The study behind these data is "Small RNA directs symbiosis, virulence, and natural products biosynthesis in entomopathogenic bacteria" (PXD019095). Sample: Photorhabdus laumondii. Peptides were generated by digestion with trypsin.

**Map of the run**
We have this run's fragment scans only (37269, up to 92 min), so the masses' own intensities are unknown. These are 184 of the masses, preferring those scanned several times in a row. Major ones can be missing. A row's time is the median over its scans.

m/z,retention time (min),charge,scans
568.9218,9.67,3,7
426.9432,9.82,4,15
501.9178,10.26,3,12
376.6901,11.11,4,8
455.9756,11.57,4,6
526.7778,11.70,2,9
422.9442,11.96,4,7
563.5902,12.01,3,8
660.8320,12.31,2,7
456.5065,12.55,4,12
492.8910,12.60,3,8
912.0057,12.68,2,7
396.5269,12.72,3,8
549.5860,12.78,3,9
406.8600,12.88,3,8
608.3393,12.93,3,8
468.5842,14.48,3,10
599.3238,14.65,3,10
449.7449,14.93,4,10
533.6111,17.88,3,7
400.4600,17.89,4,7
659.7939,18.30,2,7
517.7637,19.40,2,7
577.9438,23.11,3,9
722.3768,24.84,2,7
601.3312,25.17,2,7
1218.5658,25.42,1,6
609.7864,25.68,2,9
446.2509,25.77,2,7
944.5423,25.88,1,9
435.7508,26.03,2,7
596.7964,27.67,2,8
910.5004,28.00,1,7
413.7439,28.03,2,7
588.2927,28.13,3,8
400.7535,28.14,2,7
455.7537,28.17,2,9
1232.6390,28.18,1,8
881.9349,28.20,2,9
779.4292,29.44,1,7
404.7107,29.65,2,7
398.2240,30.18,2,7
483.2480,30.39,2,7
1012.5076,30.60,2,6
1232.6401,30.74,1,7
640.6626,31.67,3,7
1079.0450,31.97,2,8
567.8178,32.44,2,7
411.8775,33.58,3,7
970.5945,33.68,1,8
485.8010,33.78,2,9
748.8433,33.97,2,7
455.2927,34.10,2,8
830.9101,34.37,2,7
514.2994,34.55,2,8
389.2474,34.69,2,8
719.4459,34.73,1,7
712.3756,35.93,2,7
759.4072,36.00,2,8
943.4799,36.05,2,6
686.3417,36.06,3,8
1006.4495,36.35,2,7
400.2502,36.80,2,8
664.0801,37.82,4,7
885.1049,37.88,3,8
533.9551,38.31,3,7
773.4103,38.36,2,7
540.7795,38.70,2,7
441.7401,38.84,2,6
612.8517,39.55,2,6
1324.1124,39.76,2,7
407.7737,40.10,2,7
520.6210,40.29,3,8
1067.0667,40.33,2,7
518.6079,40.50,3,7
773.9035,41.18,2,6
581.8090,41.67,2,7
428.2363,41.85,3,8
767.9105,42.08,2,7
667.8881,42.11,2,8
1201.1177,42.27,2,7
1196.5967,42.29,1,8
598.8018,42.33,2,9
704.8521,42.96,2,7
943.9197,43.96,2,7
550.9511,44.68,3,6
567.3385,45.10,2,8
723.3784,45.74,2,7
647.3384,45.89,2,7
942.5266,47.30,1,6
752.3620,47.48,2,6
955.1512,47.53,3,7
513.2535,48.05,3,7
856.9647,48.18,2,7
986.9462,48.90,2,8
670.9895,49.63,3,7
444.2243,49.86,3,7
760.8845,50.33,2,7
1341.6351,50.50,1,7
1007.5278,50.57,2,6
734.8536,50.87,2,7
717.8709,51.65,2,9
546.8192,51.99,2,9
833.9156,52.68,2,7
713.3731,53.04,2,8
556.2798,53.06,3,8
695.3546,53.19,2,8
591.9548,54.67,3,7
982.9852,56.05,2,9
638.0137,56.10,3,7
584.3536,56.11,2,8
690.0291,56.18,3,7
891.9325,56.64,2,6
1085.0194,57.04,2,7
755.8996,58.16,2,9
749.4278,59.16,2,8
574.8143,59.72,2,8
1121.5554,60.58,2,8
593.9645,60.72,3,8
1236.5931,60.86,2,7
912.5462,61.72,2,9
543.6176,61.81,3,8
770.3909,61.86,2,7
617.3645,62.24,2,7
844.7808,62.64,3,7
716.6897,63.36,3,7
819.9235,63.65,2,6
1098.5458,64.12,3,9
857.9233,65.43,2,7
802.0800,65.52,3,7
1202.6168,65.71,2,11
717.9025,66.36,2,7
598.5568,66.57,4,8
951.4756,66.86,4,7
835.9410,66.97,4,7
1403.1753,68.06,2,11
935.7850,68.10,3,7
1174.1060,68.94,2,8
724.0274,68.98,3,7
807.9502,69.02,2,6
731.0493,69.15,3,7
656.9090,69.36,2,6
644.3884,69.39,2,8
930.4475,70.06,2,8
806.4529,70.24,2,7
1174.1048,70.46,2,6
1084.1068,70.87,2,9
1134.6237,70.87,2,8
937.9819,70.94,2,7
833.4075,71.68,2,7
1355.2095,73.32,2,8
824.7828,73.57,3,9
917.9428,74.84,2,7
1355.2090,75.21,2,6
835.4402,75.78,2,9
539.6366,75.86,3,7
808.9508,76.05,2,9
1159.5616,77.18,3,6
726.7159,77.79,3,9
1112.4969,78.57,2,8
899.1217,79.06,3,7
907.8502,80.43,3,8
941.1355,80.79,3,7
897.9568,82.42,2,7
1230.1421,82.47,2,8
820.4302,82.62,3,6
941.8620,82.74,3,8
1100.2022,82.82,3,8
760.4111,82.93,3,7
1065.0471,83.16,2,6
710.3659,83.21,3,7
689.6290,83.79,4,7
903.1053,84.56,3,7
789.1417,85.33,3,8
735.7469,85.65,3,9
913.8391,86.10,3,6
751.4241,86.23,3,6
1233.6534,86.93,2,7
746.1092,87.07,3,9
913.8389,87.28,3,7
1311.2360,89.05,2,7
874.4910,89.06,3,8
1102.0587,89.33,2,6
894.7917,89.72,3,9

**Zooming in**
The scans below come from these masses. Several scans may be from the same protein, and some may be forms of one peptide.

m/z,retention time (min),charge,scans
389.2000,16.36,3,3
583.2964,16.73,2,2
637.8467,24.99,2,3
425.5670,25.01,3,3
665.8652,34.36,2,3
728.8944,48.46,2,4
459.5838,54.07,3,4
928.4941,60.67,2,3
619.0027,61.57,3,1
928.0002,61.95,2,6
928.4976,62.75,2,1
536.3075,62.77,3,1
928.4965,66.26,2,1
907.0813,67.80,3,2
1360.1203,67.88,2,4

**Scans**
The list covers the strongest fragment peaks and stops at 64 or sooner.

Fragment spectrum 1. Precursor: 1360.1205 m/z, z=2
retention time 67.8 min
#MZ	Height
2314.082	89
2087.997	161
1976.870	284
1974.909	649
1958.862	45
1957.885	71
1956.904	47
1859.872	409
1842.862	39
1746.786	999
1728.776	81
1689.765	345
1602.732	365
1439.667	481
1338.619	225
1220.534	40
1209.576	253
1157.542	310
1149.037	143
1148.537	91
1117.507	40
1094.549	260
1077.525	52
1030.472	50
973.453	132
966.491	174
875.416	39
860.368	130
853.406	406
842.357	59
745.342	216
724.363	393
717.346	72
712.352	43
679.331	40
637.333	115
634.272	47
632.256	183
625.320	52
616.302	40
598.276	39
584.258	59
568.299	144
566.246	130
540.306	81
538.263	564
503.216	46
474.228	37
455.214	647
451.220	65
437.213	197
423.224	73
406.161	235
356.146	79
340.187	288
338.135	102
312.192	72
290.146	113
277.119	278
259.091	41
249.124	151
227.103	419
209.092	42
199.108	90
Interpreted peaks: 199.108 internal-EP-CO, 209.092 internal-EP-H2O, 227.103 internal-EP, 249.124 a(2), 259.091 internal-EE, 277.119 b(2), 290.146 y(2), 338.135 internal-EEP-H2O, 340.187 internal-PEI, 356.146 internal-EEP, 406.161 b(3), 437.213 y(3), 455.214 internal-PEID, 503.216 b(4), 538.263 y(4), 568.299 internal-PEIDL, 625.320 internal-PEIDLG, 632.256 b(5), 637.333 y(5), 717.346 a(6), 724.363 y(6), 745.342 b(6), 842.357 b(7)-H2O, 853.406 y(7), 860.368 b(7), 966.491 y(8), 973.453 b(8), 1030.472 b(9), 1077.525 y(9)-NH3, 1094.549 y(9), 1117.507 b(10), 1148.537 y(20)-H2O^2, 1149.037 y(20)-NH3^2, 1157.542 y(20)^2, 1209.576 y(10), 1338.619 y(11), 1439.667 y(12), 1602.732 y(13), 1689.765 y(14), 1728.776 y(15)-H2O, 1746.786 y(15), 1859.872 y(16), 1957.885 y(17)-NH3, 1958.862 y(17)-NH3 iso1, 1974.909 y(17), 2087.997 y(18), 2314.082 y(20)
Peptide: FEEPEIDLGSYTEDQIESVTFDR, 99%
From: Transcription termination/antitermination protein NusA (nusA, A0A6L9JKR9)

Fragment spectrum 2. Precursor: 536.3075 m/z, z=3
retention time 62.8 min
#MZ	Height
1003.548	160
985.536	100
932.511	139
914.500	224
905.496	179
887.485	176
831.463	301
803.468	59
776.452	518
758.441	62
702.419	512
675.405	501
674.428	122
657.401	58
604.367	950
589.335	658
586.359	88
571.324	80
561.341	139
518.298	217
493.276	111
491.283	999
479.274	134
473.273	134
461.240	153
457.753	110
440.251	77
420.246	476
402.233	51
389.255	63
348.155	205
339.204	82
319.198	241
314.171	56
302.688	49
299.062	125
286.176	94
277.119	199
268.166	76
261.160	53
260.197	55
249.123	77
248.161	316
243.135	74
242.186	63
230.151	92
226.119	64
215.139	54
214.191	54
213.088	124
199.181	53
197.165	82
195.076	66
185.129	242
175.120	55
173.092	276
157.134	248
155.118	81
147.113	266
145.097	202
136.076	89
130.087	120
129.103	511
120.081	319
Interpreted peaks: 120.081 imm F, 129.103 y(1)-H2O, 130.087 y(1)-NH3, 145.097 internal-TA-CO, 147.113 y(1), 157.134 internal-AL-CO, 173.092 internal-TA, 185.129 internal-AL, 214.191 a(2), 215.139 internal-LE-CO, 230.151 y(2)-H2O, 242.186 b(2), 243.135 internal-LE, 248.161 y(2), 249.123 internal-FE-CO, 261.160 internal-IF, 268.166 internal-TAL-H2O, 277.119 internal-FE, 286.176 internal-TAL, 302.688 y(6)^2, 314.171 internal-EAL, 319.198 y(3), 348.155 internal-FEA, 389.255 b(3), 402.233 y(4)-H2O, 420.246 y(4), 457.753 b(8)-H2O^2, 461.240 internal-IFEA, 473.273 y(5)-H2O, 491.283 y(5), 493.276 b(9)-H2O^2, 518.298 b(4), 561.341 a(5), 571.324 b(5)-H2O, 586.359 y(6)-H2O, 589.335 b(5), 604.367 y(6), 674.428 a(6), 675.405 y(7), 702.419 b(6), 758.441 y(8)-H2O, 776.452 y(8), 803.468 a(7), 831.463 b(7), 887.485 y(9)-H2O, 905.496 y(9), 914.500 b(8)-H2O, 932.511 b(8), 985.536 b(9)-H2O, 1003.548 b(9)
Peptide: KIFEALETALATATK, 99%
From: Transcription termination/antitermination protein NusA (nusA, A0A6L9JKR9)

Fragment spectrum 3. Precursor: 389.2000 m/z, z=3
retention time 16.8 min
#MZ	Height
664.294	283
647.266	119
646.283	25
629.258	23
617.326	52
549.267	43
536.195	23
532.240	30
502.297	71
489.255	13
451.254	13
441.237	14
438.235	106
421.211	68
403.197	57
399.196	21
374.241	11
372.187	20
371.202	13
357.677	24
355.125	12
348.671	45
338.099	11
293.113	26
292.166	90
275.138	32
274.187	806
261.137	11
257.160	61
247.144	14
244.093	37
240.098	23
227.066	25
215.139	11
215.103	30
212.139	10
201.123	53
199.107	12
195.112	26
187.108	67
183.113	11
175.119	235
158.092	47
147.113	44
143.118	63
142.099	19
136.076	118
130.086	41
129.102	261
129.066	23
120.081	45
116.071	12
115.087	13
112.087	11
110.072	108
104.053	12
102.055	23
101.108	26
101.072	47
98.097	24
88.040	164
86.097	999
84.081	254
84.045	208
Interpreted peaks: 84.045 imm E-H2O, 84.081 imm K-NH3, 86.097 imm L/I, 88.040 imm D, 101.072 imm Q, 101.108 a(1), 102.055 imm E, 112.087 imm R-NH3, 136.076 imm Y, 158.092 y(1)-NH3, 175.119 y(1), 187.108 internal-DV-CO, 195.112 y(3)^2, 215.103 internal-DV, 244.093 internal-QD, 257.160 y(2)-NH3, 274.187 y(2), 275.138 b(4)^2, 292.166 b(2), 293.113 internal-YE, 371.202 y(3)-H2O, 372.187 y(3)-NH3, 403.197 b(3)-H2O, 421.211 b(3), 502.297 y(4), 532.240 b(4)-NH3, 536.195 internal-YEQD, 549.267 b(4), 617.326 y(5), 646.283 b(5)-H2O, 647.266 b(5)-NH3, 664.294 b(5)
Peptide: KYEQDIDVR, 99%
From: Transcription termination/antitermination protein NusA (nusA, A0A6L9JKR9)

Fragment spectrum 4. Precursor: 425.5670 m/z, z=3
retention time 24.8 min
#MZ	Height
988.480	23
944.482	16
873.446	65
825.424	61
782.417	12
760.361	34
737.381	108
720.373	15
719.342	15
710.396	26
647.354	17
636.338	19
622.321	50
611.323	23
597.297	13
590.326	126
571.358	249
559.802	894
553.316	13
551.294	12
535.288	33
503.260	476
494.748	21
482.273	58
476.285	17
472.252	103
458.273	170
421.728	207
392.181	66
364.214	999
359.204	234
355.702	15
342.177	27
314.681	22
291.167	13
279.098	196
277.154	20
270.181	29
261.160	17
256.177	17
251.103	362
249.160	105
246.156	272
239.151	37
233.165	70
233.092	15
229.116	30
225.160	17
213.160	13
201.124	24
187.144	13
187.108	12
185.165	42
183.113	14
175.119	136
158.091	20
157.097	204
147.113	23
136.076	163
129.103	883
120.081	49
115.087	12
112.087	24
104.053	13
Interpreted peaks: 112.087 imm R-NH3, 129.103 a(2), 136.076 imm Y, 157.097 b(2), 158.091 y(1)-NH3, 175.119 y(1), 185.165 internal-VL-CO, 213.160 internal-VL, 246.156 y(2), 249.160 internal-LY-CO, 251.103 internal-YD-CO, 256.177 internal-VR, 270.181 b(3), 277.154 internal-LY, 279.098 internal-YD, 314.681 y(5)^2, 355.702 y(6)-NH3^2, 364.214 y(6)^2, 392.181 internal-LYD, 421.728 y(7)^2, 472.252 y(4), 482.273 internal-VRPE, 494.748 y(8)-NH3^2, 503.260 y(8)^2, 551.294 y(9)-NH3^2, 559.802 y(9)^2, 611.323 y(5)-NH3, 710.396 y(6)-NH3, 825.424 y(7)-NH3, 988.480 y(8)-NH3
Peptide: GVLYDVRPEAR, 99%
From: Transcription termination/antitermination protein NusA (nusA, A0A6L9JKR9)

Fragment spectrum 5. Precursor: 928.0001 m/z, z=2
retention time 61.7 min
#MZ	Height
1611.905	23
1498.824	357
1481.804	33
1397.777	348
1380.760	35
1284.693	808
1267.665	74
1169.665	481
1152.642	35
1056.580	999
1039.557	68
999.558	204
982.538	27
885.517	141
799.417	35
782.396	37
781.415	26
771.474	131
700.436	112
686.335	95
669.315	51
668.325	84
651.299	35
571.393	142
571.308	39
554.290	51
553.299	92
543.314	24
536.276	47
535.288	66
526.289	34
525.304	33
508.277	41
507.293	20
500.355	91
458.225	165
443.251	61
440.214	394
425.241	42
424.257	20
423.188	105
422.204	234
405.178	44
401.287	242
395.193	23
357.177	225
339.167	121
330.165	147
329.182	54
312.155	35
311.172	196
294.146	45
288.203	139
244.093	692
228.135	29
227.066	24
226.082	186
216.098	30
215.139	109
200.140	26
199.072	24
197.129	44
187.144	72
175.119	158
Interpreted peaks: 175.119 y(1), 187.144 internal-IT-CO, 197.129 internal-IT-H2O, 200.140 internal-NI-CO, 215.139 internal-IT, 216.098 a(2), 226.082 b(2)-H2O, 227.066 b(2)-NH3, 228.135 internal-NI, 244.093 b(2), 288.203 y(2), 312.155 internal-TLD-H2O, 329.182 a(3), 330.165 internal-TLD, 339.167 b(3)-H2O, 357.177 b(3), 401.287 y(3), 440.214 b(4)-H2O, 443.251 internal-ITLD, 458.225 b(4), 500.355 y(4), 543.314 a(5), 553.299 b(5)-H2O, 571.308 b(5), 571.393 y(5), 668.325 b(6)-H2O, 669.315 b(6)-NH3, 686.335 b(6), 700.436 y(6), 771.474 y(7), 781.415 b(7)-H2O, 782.396 b(7)-NH3, 799.417 b(7), 885.517 y(8), 982.538 y(9)-NH3, 999.558 y(9), 1039.557 y(10)-NH3, 1056.580 y(10), 1152.642 y(11)-NH3, 1169.665 y(11), 1267.665 y(12)-NH3, 1284.693 y(12), 1380.760 y(13)-NH3, 1397.777 y(13), 1481.804 y(14)-NH3, 1498.824 y(14), 1611.905 y(15)
Peptide: ENITLDLGNNAEAVILR, 99%
From: Transcription termination/antitermination protein NusA (nusA, A0A6L9JKR9)

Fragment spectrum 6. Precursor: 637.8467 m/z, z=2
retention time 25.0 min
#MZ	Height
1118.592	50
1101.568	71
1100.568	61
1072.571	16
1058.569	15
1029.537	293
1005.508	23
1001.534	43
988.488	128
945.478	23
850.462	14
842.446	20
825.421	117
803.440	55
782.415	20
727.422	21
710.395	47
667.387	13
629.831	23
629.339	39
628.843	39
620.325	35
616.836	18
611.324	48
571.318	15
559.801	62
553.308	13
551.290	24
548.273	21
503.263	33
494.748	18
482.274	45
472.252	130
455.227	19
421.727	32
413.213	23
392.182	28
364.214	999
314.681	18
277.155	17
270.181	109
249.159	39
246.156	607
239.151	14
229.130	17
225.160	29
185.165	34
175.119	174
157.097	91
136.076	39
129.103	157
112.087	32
The same neutral mass as scan 4, in a different charge state and at about the same time. Shared peaks include that scan's y(1), y(2), y(4), y(5)^2, y(6)^2, y(7)^2, y(8)^2 and y(9)^2.
Interpreted peaks: 112.087 imm R-NH3, 129.103 a(2), 136.076 imm Y, 157.097 b(2), 175.119 y(1), 229.130 y(2)-NH3, 246.156 y(2), 249.159 internal-LY-CO, 270.181 b(3), 277.155 internal-LY, 314.681 y(5)^2, 364.214 y(6)^2, 392.182 internal-LYD, 413.213 y(7)-NH3^2, 421.727 y(7)^2, 455.227 y(4)-NH3, 472.252 y(4), 482.274 internal-VRPE, 494.748 y(8)-NH3^2, 503.263 y(8)^2, 548.273 b(5), 551.290 y(9)-NH3^2, 559.801 y(9)^2, 611.324 y(5)-NH3, 628.843 precursor-H2O^2, 629.339 precursor-NH3^2, 629.831 precursor-NH3^2 iso1, 710.395 y(6)-NH3, 727.422 y(6), 803.440 b(7), 825.421 y(7)-NH3, 842.446 y(7), 988.488 y(8)-NH3, 1001.534 a(9), 1005.508 y(8), 1029.537 b(9), 1072.571 a(10), 1100.568 b(10), 1101.568 y(9)-NH3, 1118.592 y(9)
Peptide: GVLYDVRPEAR, 99%
From: Transcription termination/antitermination protein NusA (nusA, A0A6L9JKR9)

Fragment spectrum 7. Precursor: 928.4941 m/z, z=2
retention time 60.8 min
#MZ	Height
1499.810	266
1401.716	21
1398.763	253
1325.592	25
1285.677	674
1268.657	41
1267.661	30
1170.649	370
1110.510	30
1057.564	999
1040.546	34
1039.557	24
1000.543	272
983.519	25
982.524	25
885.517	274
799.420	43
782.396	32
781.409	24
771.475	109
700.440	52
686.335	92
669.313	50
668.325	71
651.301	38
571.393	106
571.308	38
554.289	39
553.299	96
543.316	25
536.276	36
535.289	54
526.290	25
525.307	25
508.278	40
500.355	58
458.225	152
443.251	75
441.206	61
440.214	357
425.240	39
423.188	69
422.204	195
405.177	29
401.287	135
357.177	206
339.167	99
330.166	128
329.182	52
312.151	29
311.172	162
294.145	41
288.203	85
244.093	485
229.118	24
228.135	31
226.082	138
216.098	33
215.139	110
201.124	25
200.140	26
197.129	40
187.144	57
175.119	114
Relative to scan 5, this peptide measures about 0.99 Da heavier. The peaks in common include scan 5's y(1), y(2), y(3), y(4), y(5), y(6), y(7) and y(8). Moved by the same mass: scan 5's y(9) to 1000.543, y(10) to 1057.564, y(11) to 1170.649, y(12) to 1285.677, y(13) to 1398.763.
Interpreted peaks: 175.119 y(1), 187.144 internal-IT-CO, 197.129 internal-IT-H2O, 200.140 internal-NI-CO, 201.124 internal-LD-CO, 215.139 internal-IT, 216.098 a(2), 226.082 b(2)-H2O, 228.135 internal-NI, 229.118 internal-LD, 244.093 b(2), 288.203 y(2), 312.151 internal-TLD-H2O, 329.182 a(3), 330.166 internal-TLD, 339.167 b(3)-H2O, 357.177 b(3), 401.287 y(3), 440.214 b(4)-H2O, 443.251 internal-ITLD, 458.225 b(4), 500.355 y(4), 543.316 a(5), 553.299 b(5)-H2O, 571.308 b(5), 571.393 y(5), 668.325 b(6)-H2O, 669.313 b(6)-NH3, 686.335 b(6), 700.440 y(6), 771.475 y(7), 781.409 b(7)-H2O, 782.396 b(7)-NH3, 799.420 b(7), 885.517 y(8), 982.524 y(9)-H2O, 983.519 y(9)-NH3, 1000.543 y(9), 1039.557 y(10)-H2O, 1040.546 y(10)-NH3, 1057.564 y(10), 1170.649 y(11), 1267.661 y(12)-H2O, 1268.657 y(12)-NH3, 1285.677 y(12), 1398.763 y(13), 1499.810 y(14)
Peptide: ENITLDLGN[+0.9840]NAEAVILR, 95%
From: Transcription termination/antitermination protein NusA (nusA, A0A6L9JKR9)

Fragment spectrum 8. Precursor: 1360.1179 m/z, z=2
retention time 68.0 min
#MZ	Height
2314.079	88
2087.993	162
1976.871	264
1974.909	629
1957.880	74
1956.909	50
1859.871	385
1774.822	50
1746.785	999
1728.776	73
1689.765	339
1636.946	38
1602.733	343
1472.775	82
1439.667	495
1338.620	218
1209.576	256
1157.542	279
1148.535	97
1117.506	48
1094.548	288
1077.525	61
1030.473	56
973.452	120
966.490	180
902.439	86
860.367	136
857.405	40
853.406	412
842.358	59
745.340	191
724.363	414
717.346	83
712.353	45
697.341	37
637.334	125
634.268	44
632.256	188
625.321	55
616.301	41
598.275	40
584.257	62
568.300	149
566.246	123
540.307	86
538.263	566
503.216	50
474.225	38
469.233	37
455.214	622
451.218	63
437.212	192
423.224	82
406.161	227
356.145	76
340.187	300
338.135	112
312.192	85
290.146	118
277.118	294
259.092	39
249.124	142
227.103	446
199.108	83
The same precursor as scan 1 and at about the same time. Recurring here: scan 1's y(13), y(14), y(15), y(16), y(17), y(18), y(20) and y(20)^2.
Interpreted peaks: 199.108 internal-EP-CO, 227.103 internal-EP, 249.124 a(2), 259.092 internal-EE, 277.118 b(2), 290.146 y(2), 338.135 internal-EEP-H2O, 340.187 internal-PEI, 356.145 internal-EEP, 406.161 b(3), 437.212 y(3), 455.214 internal-PEID, 469.233 internal-EPEI, 503.216 b(4), 538.263 y(4), 568.300 internal-PEIDL, 625.321 internal-PEIDLG, 632.256 b(5), 637.334 y(5), 717.346 a(6), 724.363 y(6), 745.340 b(6), 842.358 b(7)-H2O, 853.406 y(7), 860.367 b(7), 966.490 y(8), 973.452 b(8), 1030.473 b(9), 1077.525 y(9)-NH3, 1094.548 y(9), 1117.506 b(10), 1148.535 y(20)-H2O^2, 1157.542 y(20)^2, 1209.576 y(10), 1338.620 y(11), 1439.667 y(12), 1602.733 y(13), 1689.765 y(14), 1728.776 y(15)-H2O, 1746.785 y(15), 1859.871 y(16), 1957.880 y(17)-NH3, 1974.909 y(17), 2087.993 y(18), 2314.079 y(20)
Peptide: FEEPEIDLGSYTEDQIESVTFDR, 99%
From: Transcription termination/antitermination protein NusA (nusA, A0A6L9JKR9)

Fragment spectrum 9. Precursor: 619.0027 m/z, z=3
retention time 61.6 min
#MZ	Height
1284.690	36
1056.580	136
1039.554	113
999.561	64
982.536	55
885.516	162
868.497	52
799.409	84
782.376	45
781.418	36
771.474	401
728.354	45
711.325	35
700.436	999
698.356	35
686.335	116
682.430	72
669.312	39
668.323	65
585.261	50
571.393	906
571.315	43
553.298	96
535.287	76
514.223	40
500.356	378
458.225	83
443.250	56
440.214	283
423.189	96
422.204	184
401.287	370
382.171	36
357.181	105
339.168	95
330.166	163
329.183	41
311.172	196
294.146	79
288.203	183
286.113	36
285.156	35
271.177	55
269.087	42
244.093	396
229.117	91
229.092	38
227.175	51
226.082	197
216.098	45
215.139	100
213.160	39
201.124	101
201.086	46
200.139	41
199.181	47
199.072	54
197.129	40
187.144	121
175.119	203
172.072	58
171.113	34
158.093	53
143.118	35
The same neutral mass as scan 5, at another charge and at about the same time. Recurring here: scan 5's y(4), y(5), y(6), y(7), y(8), y(9), y(10) and y(12).
Interpreted peaks: 143.118 internal-LG-CO, 158.093 y(1)-NH3, 171.113 internal-LG, 172.072 internal-GN, 175.119 y(1), 187.144 internal-IT-CO, 197.129 internal-IT-H2O, 199.181 internal-IL-CO, 201.086 internal-AE, 201.124 internal-LD-CO, 213.160 internal-VI, 215.139 internal-IT, 216.098 a(2), 226.082 b(2)-H2O, 227.175 internal-IL, 229.092 internal-NN, 229.117 internal-LD, 244.093 b(2), 271.177 y(2)-NH3, 285.156 internal-LGN, 286.113 internal-GNN, 288.203 y(2), 329.183 a(3), 330.166 internal-TLD, 339.168 b(3)-H2O, 357.181 b(3), 401.287 y(3), 440.214 b(4)-H2O, 443.250 internal-ITLD, 458.225 b(4), 500.356 y(4), 553.298 b(5)-H2O, 571.393 y(5), 668.323 b(6)-H2O, 669.312 b(6)-NH3, 682.430 y(6)-H2O, 686.335 b(6), 700.436 y(6), 771.474 y(7), 868.497 y(8)-NH3, 885.516 y(8), 982.536 y(9)-NH3, 999.561 y(9), 1039.554 y(10)-NH3, 1056.580 y(10), 1284.690 y(12)
Peptide: ENITLDLGNNAEAVILR, 99%
From: Transcription termination/antitermination protein NusA (nusA, A0A6L9JKR9)

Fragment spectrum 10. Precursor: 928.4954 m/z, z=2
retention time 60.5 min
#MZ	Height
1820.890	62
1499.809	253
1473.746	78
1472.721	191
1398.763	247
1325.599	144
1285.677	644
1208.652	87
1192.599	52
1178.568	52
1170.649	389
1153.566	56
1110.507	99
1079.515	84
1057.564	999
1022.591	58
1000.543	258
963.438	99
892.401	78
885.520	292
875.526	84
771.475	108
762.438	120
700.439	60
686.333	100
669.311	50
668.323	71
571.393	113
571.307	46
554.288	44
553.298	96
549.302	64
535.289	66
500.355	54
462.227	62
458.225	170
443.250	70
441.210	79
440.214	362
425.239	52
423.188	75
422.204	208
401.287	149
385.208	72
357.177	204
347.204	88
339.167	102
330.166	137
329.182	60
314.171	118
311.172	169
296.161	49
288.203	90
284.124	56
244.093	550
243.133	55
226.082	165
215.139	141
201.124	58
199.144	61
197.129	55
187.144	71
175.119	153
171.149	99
The same precursor as scan 7 and at about the same time. Shared peaks include that scan's y(7), y(8), y(9), y(10), y(11), y(12), y(13) and y(14).
Interpreted peaks: 175.119 y(1), 187.144 internal-IT-CO, 197.129 internal-IT-H2O, 215.139 internal-IT, 226.082 b(2)-H2O, 244.093 b(2), 288.203 y(2), 329.182 a(3), 330.166 internal-TLD, 339.167 b(3)-H2O, 357.177 b(3), 401.287 y(3), 440.214 b(4)-H2O, 441.210 b(4)-H2O iso1, 443.250 internal-ITLD, 458.225 b(4), 500.355 y(4), 553.298 b(5)-H2O, 554.288 b(5)-NH3, 571.307 b(5), 571.393 y(5), 668.323 b(6)-H2O, 669.311 b(6)-NH3, 686.333 b(6), 700.439 y(6), 771.475 y(7), 885.520 y(8), 1000.543 y(9), 1057.564 y(10), 1170.649 y(11), 1285.677 y(12), 1398.763 y(13), 1499.809 y(14)
Peptide: ENITLDLGN[+0.9840]NAEAVILR, 98%
From: Transcription termination/antitermination protein NusA (nusA, A0A6L9JKR9)

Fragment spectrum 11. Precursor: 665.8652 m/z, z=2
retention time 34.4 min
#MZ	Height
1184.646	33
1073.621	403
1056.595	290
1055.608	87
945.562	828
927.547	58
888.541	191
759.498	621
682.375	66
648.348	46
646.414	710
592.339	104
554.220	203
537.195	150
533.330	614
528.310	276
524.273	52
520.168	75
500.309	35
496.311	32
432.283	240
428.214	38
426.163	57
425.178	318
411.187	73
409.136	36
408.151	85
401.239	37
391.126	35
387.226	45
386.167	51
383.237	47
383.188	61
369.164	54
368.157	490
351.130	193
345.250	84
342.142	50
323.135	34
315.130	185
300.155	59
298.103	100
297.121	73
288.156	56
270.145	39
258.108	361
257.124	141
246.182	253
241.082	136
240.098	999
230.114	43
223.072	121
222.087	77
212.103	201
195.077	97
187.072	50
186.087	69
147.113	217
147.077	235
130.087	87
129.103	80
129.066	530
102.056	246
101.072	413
Interpreted peaks: 101.072 imm Q, 102.056 a(1), 129.103 y(1)-H2O, 130.087 y(1)-NH3, 147.113 y(1), 186.087 internal-QG, 187.072 internal-GE, 230.114 a(2), 240.098 b(2)-H2O, 241.082 b(2)-NH3, 246.182 y(2), 257.124 internal-QQ, 258.108 b(2), 270.145 internal-TSV-H2O, 288.156 internal-TSV, 297.121 internal-QGE-H2O, 300.155 internal-GEI, 315.130 internal-QGE, 345.250 y(3), 368.157 b(3)-H2O, 369.164 b(3)-H2O iso1, 386.167 b(3), 387.226 internal-TSVV, 401.239 internal-ITSV, 425.178 b(4)-H2O, 426.163 b(4)-NH3, 428.214 internal-QGEI, 432.283 y(4), 528.310 y(10)-H2O^2, 533.330 y(5), 554.220 b(5)-H2O, 592.339 y(11)-H2O^2, 646.414 y(6), 759.498 y(7), 888.541 y(8), 927.547 y(9)-H2O, 945.562 y(9), 1055.608 y(10)-H2O, 1056.595 y(10)-NH3, 1073.621 y(10)
Peptide: EQQGEIITSVVK, 99%
From: Transcription termination/antitermination protein NusA (nusA, A0A6L9JKR9)

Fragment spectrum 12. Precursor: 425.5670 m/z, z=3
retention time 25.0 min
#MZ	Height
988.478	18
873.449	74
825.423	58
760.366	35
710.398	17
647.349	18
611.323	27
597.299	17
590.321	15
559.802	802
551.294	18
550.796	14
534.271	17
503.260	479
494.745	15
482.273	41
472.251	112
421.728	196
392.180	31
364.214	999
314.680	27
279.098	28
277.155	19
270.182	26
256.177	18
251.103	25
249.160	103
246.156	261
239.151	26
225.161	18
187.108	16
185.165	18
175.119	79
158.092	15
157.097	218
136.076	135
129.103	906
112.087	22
The same precursor as scan 4 and at about the same time. Shared peaks include scan 4's y(1), y(2), y(4), y(5)^2, y(6)^2, y(7)^2, y(8)^2 and y(9)^2.
Interpreted peaks: 112.087 imm R-NH3, 129.103 a(2), 136.076 imm Y, 157.097 b(2), 158.092 y(1)-NH3, 175.119 y(1), 246.156 y(2), 249.160 internal-LY-CO, 251.103 internal-YD-CO, 256.177 internal-VR, 270.182 b(3), 277.155 internal-LY, 279.098 internal-YD, 314.680 y(5)^2, 364.214 y(6)^2, 392.180 internal-LYD, 421.728 y(7)^2, 472.251 y(4), 482.273 internal-VRPE, 494.745 y(8)-NH3^2, 503.260 y(8)^2, 534.271 internal-YDVR, 550.796 b(10)^2, 551.294 y(9)-NH3^2, 559.802 y(9)^2, 611.323 y(5)-NH3, 710.398 y(6)-NH3, 825.423 y(7)-NH3, 988.478 y(8)-NH3
Peptide: GVLYDVRPEAR, 99%
From: Transcription termination/antitermination protein NusA (nusA, A0A6L9JKR9)

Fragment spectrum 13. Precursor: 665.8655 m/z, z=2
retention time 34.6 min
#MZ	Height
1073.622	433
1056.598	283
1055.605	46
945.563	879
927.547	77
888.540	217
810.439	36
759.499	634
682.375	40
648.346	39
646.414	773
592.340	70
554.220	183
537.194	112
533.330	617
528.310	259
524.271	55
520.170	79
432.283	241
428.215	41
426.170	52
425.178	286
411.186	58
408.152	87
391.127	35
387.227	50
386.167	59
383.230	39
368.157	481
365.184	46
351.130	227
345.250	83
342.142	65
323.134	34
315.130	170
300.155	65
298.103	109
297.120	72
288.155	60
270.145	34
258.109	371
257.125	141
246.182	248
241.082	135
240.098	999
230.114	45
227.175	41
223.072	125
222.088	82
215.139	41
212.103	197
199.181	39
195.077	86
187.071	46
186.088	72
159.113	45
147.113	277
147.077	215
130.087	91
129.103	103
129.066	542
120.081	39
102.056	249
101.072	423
Same precursor as scan 11 and at about the same time. Recurring here: that scan's y(3), y(4), y(5), y(6), y(7), y(8), y(9) and y(10).
Interpreted peaks: 101.072 imm Q, 102.056 a(1), 129.103 y(1)-H2O, 130.087 y(1)-NH3, 147.113 y(1), 186.088 internal-QG, 187.071 internal-GE, 199.181 internal-II-CO, 215.139 internal-IT, 227.175 internal-II, 230.114 a(2), 240.098 b(2)-H2O, 241.082 b(2)-NH3, 246.182 y(2), 257.125 internal-QQ, 258.109 b(2), 270.145 internal-TSV-H2O, 288.155 internal-TSV, 297.120 internal-QGE-H2O, 300.155 internal-GEI, 315.130 internal-QGE, 345.250 y(3), 368.157 b(3)-H2O, 386.167 b(3), 387.227 internal-TSVV, 425.178 b(4)-H2O, 428.215 internal-QGEI, 432.283 y(4), 528.310 y(10)-H2O^2, 533.330 y(5), 554.220 b(5)-H2O, 592.340 y(11)-H2O^2, 646.414 y(6), 759.499 y(7), 888.540 y(8), 927.547 y(9)-H2O, 945.563 y(9), 1055.605 y(10)-H2O, 1056.598 y(10)-NH3, 1073.622 y(10)
Peptide: EQQGEIITSVVK, 99%
From: Transcription termination/antitermination protein NusA (nusA, A0A6L9JKR9)

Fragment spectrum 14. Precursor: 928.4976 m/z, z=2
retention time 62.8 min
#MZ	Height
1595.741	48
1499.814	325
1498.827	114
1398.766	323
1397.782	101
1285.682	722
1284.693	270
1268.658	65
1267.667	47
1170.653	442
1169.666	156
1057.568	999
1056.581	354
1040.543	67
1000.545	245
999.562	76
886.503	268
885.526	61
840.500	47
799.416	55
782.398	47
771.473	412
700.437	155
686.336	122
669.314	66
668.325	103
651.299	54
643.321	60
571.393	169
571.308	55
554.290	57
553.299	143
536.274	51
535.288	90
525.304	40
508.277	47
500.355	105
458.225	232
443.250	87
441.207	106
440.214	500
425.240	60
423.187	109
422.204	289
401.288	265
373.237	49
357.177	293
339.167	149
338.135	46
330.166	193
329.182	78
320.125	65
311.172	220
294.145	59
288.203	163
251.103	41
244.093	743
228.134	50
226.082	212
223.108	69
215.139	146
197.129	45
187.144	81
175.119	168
The same precursor as scan 10, but 2 min later. A modification may sit on another residue here, which would move the fragments between the two sites. Shared peaks include that scan's y(6), y(7), y(9), y(10), y(11), y(12), y(13) and y(14).
Interpreted peaks: 175.119 y(1), 187.144 internal-IT-CO, 197.129 internal-IT-H2O, 215.139 internal-IT, 226.082 b(2)-H2O, 228.134 internal-NI, 244.093 b(2), 288.203 y(2), 329.182 a(3), 330.166 internal-TLD, 339.167 b(3)-H2O, 357.177 b(3), 401.288 y(3), 440.214 b(4)-H2O, 443.250 internal-ITLD, 458.225 b(4), 500.355 y(4), 553.299 b(5)-H2O, 571.308 b(5), 571.393 y(5), 668.325 b(6)-H2O, 669.314 b(6)-NH3, 686.336 b(6), 700.437 y(6), 771.473 y(7), 782.398 b(7)-NH3, 799.416 b(7), 886.503 y(8), 1000.545 y(9), 1040.543 y(10)-NH3, 1057.568 y(10), 1170.653 y(11), 1267.667 y(12)-H2O, 1268.658 y(12)-NH3, 1285.682 y(12), 1398.766 y(13), 1499.814 y(14)
Peptide: ENITLDLGNN[+0.9840]AEAVILR, 85%
From: Transcription termination/antitermination protein NusA (nusA, A0A6L9JKR9)

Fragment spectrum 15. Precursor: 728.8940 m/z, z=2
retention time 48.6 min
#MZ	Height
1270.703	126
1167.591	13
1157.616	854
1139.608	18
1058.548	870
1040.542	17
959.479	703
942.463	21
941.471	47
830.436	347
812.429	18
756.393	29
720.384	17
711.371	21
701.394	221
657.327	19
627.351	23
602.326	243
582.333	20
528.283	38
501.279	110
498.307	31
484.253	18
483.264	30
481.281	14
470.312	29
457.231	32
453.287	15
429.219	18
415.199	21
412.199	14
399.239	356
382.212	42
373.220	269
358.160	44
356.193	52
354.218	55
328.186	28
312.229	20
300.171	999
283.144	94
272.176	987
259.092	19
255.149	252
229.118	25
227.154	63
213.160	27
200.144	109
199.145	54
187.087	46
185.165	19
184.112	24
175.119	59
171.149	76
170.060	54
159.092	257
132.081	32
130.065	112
Interpreted peaks: 159.092 imm W, 171.149 internal-VV-CO, 175.119 y(1), 185.165 internal-LV-CO, 199.145 internal-VV, 213.160 internal-LV, 229.118 internal-VE, 259.092 internal-EE, 272.176 a(2), 300.171 b(2), 312.229 internal-LVV, 328.186 internal-VVE, 356.193 y(3)-NH3, 358.160 internal-VEE, 373.220 y(3), 399.239 b(3), 457.231 internal-VVEE, 470.312 a(4), 483.264 y(4)-H2O, 484.253 y(4)-NH3, 498.307 b(4), 501.279 y(4), 602.326 y(5), 627.351 b(5), 701.394 y(6), 720.384 precursor-NH3^2, 756.393 b(6), 812.429 y(7)-H2O, 830.436 y(7), 941.471 y(8)-H2O, 942.463 y(8)-H2O iso1, 959.479 y(8), 1040.542 y(9)-H2O, 1058.548 y(9), 1139.608 y(10)-H2O, 1157.616 y(10), 1270.703 y(11)
Peptide: WLVVEEVTQPTR, 99%
From: Transcription termination/antitermination protein NusA (nusA, A0A6L9JKR9)

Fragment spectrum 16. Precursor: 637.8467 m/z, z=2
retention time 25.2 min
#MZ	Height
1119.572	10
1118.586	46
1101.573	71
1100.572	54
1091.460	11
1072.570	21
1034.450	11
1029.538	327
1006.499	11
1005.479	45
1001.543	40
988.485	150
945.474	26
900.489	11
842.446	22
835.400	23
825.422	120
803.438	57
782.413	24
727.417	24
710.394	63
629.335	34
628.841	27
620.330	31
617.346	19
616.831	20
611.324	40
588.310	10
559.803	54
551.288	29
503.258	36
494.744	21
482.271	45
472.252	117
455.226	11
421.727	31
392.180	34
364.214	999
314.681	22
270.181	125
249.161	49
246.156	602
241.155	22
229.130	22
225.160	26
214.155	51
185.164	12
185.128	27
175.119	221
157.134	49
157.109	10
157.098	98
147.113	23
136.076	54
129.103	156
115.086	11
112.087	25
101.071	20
Same precursor as scan 6 and at about the same time. The peaks in common include scan 6's y(5)^2, y(6), y(6)^2, y(7), y(7)^2, y(8)^2, y(9) and y(9)^2.
Interpreted peaks: 112.087 imm R-NH3, 129.103 a(2), 136.076 imm Y, 157.098 b(2), 157.109 y(1)-H2O, 175.119 y(1), 229.130 y(2)-NH3, 246.156 y(2), 270.181 b(3), 314.681 y(5)^2, 364.214 y(6)^2, 392.180 internal-LYD, 421.727 y(7)^2, 455.226 y(4)-NH3, 472.252 y(4), 482.271 internal-VRPE, 494.744 y(8)-NH3^2, 503.258 y(8)^2, 551.288 y(9)-NH3^2, 559.803 y(9)^2, 611.324 y(5)-NH3, 628.841 precursor-H2O^2, 629.335 precursor-NH3^2, 710.394 y(6)-NH3, 727.417 y(6), 803.438 b(7), 825.422 y(7)-NH3, 842.446 y(7), 900.489 b(8), 988.485 y(8)-NH3, 1001.543 a(9), 1029.538 b(9), 1072.570 a(10), 1100.572 b(10), 1101.573 y(9)-NH3, 1118.586 y(9), 1119.572 y(9) iso1
Peptide: GVLYDVRPEAR, 99%
From: Transcription termination/antitermination protein NusA (nusA, A0A6L9JKR9)

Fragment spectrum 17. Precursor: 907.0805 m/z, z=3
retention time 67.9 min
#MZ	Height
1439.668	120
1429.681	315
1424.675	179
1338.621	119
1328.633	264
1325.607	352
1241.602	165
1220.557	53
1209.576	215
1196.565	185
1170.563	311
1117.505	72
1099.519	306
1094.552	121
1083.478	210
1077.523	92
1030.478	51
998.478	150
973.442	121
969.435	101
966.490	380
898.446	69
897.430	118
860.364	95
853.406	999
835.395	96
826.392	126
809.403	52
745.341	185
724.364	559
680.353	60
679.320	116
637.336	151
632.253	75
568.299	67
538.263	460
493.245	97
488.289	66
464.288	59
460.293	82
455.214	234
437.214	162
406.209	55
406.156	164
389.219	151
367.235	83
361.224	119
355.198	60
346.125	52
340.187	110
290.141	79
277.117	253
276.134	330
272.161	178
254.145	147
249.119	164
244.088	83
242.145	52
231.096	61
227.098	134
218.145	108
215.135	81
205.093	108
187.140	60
The same neutral mass as scan 8, in a different charge state and at about the same time. The peaks in common include scan 8's y(5), y(6), y(7), y(8), y(9), y(10), y(11) and y(12).
Interpreted peaks: 231.096 internal-TE, 277.117 b(2), 340.187 internal-PEI, 346.125 internal-TED, 406.156 b(3), 437.214 y(3), 455.214 internal-PEID, 538.263 y(4), 568.299 internal-PEIDL, 632.253 b(5), 637.336 y(5), 724.364 y(6), 745.341 b(6), 835.395 y(7)-H2O, 853.406 y(7), 860.364 b(7), 966.490 y(8), 973.442 b(8), 1030.478 b(9), 1077.523 y(9)-NH3, 1094.552 y(9), 1117.505 b(10), 1209.576 y(10), 1338.621 y(11), 1439.668 y(12)
Peptide: FEEPEIDLGSYTEDQIESVTFDR, 99%
From: Transcription termination/antitermination protein NusA (nusA, A0A6L9JKR9)
Probable co-eluting peptide: FGALVELNC[+57.0215]ETDFVAK, 2+, precursor 906.95. Ions: 205.093 b(2), 276.134 b(3), 389.219 b(4), 464.288 y(4), 488.289 b(5), 680.353 y(6), 809.403 y(7), 969.435 y(8), 1083.478 y(9), 1196.565 y(10), 1325.607 y(11), 1424.675 y(12)

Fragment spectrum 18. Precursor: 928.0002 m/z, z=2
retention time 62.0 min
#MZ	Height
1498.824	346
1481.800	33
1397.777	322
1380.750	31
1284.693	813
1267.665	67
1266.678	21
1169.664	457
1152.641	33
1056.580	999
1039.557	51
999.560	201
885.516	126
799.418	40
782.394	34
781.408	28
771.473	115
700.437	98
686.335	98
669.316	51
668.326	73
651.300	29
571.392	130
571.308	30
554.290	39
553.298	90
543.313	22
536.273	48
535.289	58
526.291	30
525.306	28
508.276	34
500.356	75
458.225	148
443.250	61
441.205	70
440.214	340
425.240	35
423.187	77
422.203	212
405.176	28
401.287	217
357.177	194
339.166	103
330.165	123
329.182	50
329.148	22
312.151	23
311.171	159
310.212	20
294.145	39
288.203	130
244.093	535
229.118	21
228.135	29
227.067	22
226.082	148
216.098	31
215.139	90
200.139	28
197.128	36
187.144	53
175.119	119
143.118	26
The same precursor as scan 5 and at about the same time. Recurring here: scan 5's y(7), y(8), y(9), y(10), y(11), y(12), y(13) and y(14).
Interpreted peaks: 175.119 y(1), 187.144 internal-IT-CO, 197.128 internal-IT-H2O, 200.139 internal-NI-CO, 215.139 internal-IT, 216.098 a(2), 226.082 b(2)-H2O, 227.067 b(2)-NH3, 228.135 internal-NI, 229.118 internal-LD, 244.093 b(2), 288.203 y(2), 312.151 internal-TLD-H2O, 329.182 a(3), 330.165 internal-TLD, 339.166 b(3)-H2O, 357.177 b(3), 401.287 y(3), 440.214 b(4)-H2O, 443.250 internal-ITLD, 458.225 b(4), 500.356 y(4), 543.313 a(5), 553.298 b(5)-H2O, 571.308 b(5), 571.392 y(5), 668.326 b(6)-H2O, 669.316 b(6)-NH3, 686.335 b(6), 700.437 y(6), 771.473 y(7), 781.408 b(7)-H2O, 782.394 b(7)-NH3, 799.418 b(7), 885.516 y(8), 999.560 y(9), 1039.557 y(10)-NH3, 1056.580 y(10), 1152.641 y(11)-NH3, 1169.664 y(11), 1266.678 y(12)-H2O, 1267.665 y(12)-NH3, 1284.693 y(12), 1380.750 y(13)-NH3, 1397.777 y(13), 1481.800 y(14)-NH3, 1498.824 y(14)
Peptide: ENITLDLGNNAEAVILR, 99%
From: Transcription termination/antitermination protein NusA (nusA, A0A6L9JKR9)

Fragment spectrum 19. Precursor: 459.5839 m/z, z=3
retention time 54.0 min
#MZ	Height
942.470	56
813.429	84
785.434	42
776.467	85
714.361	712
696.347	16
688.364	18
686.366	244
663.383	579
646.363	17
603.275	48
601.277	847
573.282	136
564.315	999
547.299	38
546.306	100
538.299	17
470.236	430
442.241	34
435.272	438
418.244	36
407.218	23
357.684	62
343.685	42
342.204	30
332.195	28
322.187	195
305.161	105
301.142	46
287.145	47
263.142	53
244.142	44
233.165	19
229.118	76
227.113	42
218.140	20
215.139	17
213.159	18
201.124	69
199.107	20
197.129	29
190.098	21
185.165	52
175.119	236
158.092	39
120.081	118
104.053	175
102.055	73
Interpreted peaks: 102.055 imm E, 104.053 imm M, 120.081 imm F, 158.092 y(1)-NH3, 175.119 y(1), 185.165 internal-LV-CO, 201.124 internal-VE-CO, 213.159 internal-LV, 218.140 y(3)^2, 227.113 b(2)-NH3, 229.118 internal-VE, 244.142 b(2), 301.142 b(5)^2, 305.161 y(2)-NH3, 322.187 y(2), 332.195 y(5)^2, 342.204 internal-LVE, 357.684 b(6)^2, 407.218 b(7)^2, 418.244 y(3)-NH3, 435.272 y(3), 442.241 a(4), 470.236 b(4), 546.306 y(4)-H2O, 564.315 y(4), 573.282 a(5), 601.277 b(5), 646.363 y(5)-NH3, 663.383 y(5), 686.366 a(6), 696.347 b(6)-H2O, 714.361 b(6), 776.467 y(6), 785.434 a(7), 813.429 b(7), 942.470 b(8)
Peptide: SRPEMLVELFR, 99%
From: Transcription termination/antitermination protein NusA (nusA, A0A6L9JKR9)

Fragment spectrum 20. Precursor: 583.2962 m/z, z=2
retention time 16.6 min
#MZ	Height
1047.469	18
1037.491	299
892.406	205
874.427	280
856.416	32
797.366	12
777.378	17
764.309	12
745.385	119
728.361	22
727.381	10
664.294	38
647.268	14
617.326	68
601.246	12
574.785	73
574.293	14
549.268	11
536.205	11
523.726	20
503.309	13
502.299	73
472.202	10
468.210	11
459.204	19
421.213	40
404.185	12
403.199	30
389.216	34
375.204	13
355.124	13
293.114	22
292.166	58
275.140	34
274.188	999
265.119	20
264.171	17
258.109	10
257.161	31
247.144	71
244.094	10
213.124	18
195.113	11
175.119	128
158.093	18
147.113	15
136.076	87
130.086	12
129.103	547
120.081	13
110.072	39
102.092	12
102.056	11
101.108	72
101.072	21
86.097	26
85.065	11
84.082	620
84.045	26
Same neutral mass as scan 3, in a different charge state and at about the same time. Shared peaks include that scan's b(3), b(4), b(4)^2, b(5), y(1), y(2), y(4) and y(5).
Interpreted peaks: 84.045 imm E-H2O, 84.082 imm K-NH3, 86.097 imm L/I, 101.072 imm Q, 101.108 a(1), 102.056 imm E, 136.076 imm Y, 158.093 y(1)-NH3, 175.119 y(1), 244.094 internal-QD, 257.161 y(2)-NH3, 258.109 internal-EQ, 264.171 a(2), 265.119 internal-YE-CO, 274.188 y(2), 275.140 b(4)^2, 292.166 b(2), 293.114 internal-YE, 389.216 y(3), 403.199 b(3)-H2O, 404.185 b(3)-NH3, 421.213 b(3), 472.202 internal-QDID, 502.299 y(4), 503.309 y(4) iso1, 536.205 internal-YEQD, 549.268 b(4), 574.293 precursor-H2O^2, 574.785 precursor-NH3^2, 617.326 y(5), 647.268 b(5)-NH3, 664.294 b(5), 727.381 y(6)-H2O, 728.361 y(6)-NH3, 745.385 y(6), 777.378 b(6), 856.416 y(7)-H2O, 874.427 y(7), 892.406 b(7), 1037.491 y(8)
Peptide: KYEQDIDVR, 99%
From: Transcription termination/antitermination protein NusA (nusA, A0A6L9JKR9)

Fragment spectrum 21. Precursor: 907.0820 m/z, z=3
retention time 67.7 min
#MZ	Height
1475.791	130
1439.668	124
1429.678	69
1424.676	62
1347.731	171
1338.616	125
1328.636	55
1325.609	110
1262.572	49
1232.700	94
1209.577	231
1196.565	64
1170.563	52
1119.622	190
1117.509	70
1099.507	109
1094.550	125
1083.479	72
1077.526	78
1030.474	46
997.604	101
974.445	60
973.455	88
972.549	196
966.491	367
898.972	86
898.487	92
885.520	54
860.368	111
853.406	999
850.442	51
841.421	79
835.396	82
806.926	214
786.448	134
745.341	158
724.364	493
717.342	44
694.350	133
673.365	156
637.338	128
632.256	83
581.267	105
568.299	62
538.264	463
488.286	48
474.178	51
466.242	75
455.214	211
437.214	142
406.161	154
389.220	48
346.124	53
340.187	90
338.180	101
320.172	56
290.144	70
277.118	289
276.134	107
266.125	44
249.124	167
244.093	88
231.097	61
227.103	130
The same neutral mass as scan 1, at another charge and at about the same time. The peaks in common include that scan's y(5), y(6), y(7), y(8), y(9), y(10), y(11) and y(12).
Interpreted peaks: 227.103 internal-EP, 231.097 internal-TE, 244.093 internal-DQ, 249.124 a(2), 277.118 b(2), 290.144 y(2), 340.187 internal-PEI, 346.124 internal-TED, 406.161 b(3), 437.214 y(3), 455.214 internal-PEID, 474.178 internal-TEDQ, 538.264 y(4), 568.299 internal-PEIDL, 632.256 b(5), 637.338 y(5), 717.342 a(6), 724.364 y(6), 745.341 b(6), 835.396 y(7)-H2O, 853.406 y(7), 860.368 b(7), 966.491 y(8), 973.455 b(8), 974.445 b(8) iso1, 1030.474 b(9), 1077.526 y(9)-NH3, 1094.550 y(9), 1117.509 b(10), 1209.577 y(10), 1338.616 y(11), 1439.668 y(12)
Peptide: FEEPEIDLGSYTEDQIESVTFDR, 99%
From: Transcription termination/antitermination protein NusA (nusA, A0A6L9JKR9)
Probable co-eluting peptide: FGALVELNC[+57.0215]ETDFVAK, 2+, precursor 906.95. Ions: 276.134 b(3), 389.220 b(4), 488.286 b(5), 1083.479 y(9), 1196.565 y(10), 1325.609 y(11), 1424.676 y(12)

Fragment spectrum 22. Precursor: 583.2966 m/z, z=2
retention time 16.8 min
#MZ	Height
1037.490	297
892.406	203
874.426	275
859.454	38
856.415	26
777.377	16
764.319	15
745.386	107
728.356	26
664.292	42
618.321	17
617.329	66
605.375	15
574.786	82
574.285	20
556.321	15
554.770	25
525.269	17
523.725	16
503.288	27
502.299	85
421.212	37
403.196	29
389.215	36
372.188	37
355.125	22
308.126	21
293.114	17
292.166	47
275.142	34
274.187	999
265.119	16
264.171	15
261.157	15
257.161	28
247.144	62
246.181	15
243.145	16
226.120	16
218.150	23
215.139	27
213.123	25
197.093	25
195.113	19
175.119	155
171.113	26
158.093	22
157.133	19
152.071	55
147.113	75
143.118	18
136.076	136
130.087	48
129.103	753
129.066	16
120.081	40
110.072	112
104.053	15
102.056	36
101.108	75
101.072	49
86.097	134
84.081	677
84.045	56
Same neutral mass as scan 3, in a different charge state and at about the same time. The peaks in common include scan 3's b(2), b(3), b(5), y(1), y(2), y(4) and y(5).
Interpreted peaks: 84.045 imm E-H2O, 84.081 imm K-NH3, 86.097 imm L/I, 101.072 imm Q, 101.108 a(1), 102.056 imm E, 136.076 imm Y, 158.093 y(1)-NH3, 175.119 y(1), 257.161 y(2)-NH3, 264.171 a(2), 265.119 internal-YE-CO, 274.187 y(2), 292.166 b(2), 293.114 internal-YE, 372.188 y(3)-NH3, 389.215 y(3), 403.196 b(3)-H2O, 421.212 b(3), 502.299 y(4), 574.285 precursor-H2O^2, 574.786 precursor-NH3^2, 617.329 y(5), 664.292 b(5), 728.356 y(6)-NH3, 745.386 y(6), 777.377 b(6), 856.415 y(7)-H2O, 874.426 y(7), 892.406 b(7), 1037.490 y(8)
Peptide: KYEQDIDVR, 99%
From: Transcription termination/antitermination protein NusA (nusA, A0A6L9JKR9)

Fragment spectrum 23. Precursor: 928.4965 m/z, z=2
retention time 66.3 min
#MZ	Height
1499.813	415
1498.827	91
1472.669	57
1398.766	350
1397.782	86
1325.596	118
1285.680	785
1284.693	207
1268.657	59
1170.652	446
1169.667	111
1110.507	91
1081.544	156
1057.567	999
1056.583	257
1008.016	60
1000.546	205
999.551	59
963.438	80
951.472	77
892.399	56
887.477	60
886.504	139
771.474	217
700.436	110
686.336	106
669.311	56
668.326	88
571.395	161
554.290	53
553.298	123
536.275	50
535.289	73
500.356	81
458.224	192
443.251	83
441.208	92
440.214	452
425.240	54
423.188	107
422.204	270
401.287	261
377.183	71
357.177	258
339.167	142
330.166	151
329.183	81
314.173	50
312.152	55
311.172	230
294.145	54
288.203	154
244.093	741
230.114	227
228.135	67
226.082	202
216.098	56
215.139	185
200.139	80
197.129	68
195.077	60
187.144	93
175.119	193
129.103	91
Same precursor as scan 10, but 6 min later. A modification may sit on another residue here, which would move the fragments between the two sites. Recurring here: that scan's y(6), y(7), y(9), y(10), y(11), y(12), y(13) and y(14).
Interpreted peaks: 175.119 y(1), 187.144 internal-IT-CO, 197.129 internal-IT-H2O, 200.139 internal-NI-CO, 215.139 internal-IT, 216.098 a(2), 226.082 b(2)-H2O, 228.135 internal-NI, 244.093 b(2), 288.203 y(2), 312.152 internal-TLD-H2O, 329.183 a(3), 330.166 internal-TLD, 339.167 b(3)-H2O, 357.177 b(3), 401.287 y(3), 440.214 b(4)-H2O, 443.251 internal-ITLD, 458.224 b(4), 500.356 y(4), 553.298 b(5)-H2O, 571.395 y(5), 668.326 b(6)-H2O, 669.311 b(6)-NH3, 686.336 b(6), 700.436 y(6), 771.474 y(7), 886.504 y(8), 1000.546 y(9), 1057.567 y(10), 1170.652 y(11), 1268.657 y(12)-NH3, 1285.680 y(12), 1398.766 y(13), 1499.813 y(14)
Peptide: ENITLDLGNN[+0.9840]AEAVILR, 95%
From: Transcription termination/antitermination protein NusA (nusA, A0A6L9JKR9)

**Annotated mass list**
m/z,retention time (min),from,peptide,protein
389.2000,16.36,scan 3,KYEQDIDVR,nusA
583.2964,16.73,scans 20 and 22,KYEQDIDVR,nusA
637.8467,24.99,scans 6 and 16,GVLYDVRPEAR,nusA
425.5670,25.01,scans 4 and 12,GVLYDVRPEAR,nusA
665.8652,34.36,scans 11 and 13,EQQGEIITSVVK,nusA
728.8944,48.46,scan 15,WLVVEEVTQPTR,nusA
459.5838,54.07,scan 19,SRPEMLVELFR,nusA
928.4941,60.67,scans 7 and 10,ENITLDLGN[+0.9840]NAEAVILR,nusA
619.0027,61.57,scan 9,ENITLDLGNNAEAVILR,nusA
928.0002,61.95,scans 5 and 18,ENITLDLGNNAEAVILR,nusA
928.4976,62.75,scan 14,ENITLDLGNN[+0.9840]AEAVILR,nusA
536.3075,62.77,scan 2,KIFEALETALATATK,nusA
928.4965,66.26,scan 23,ENITLDLGNN[+0.9840]AEAVILR,nusA
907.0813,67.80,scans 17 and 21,FEEPEIDLGSYTEDQIESVTFDR,nusA
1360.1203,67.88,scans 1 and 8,FEEPEIDLGSYTEDQIESVTFDR,nusA

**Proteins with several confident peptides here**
- Scans 1, 2, 3, 4, 5, 6, 7, 8, 9, 10, 11, 12, 13, 14, 15, 16, 17, 18, 19, 20, 21, 22 and 23: 8 peptides of Transcription termination/antitermination protein NusA (nusA, A0A6L9JKR9). These scans cover residues 22-36, 38-46, 62-73, 82-104, 132-143, 148-164, 181-191 and 200-210 of its 502 residues.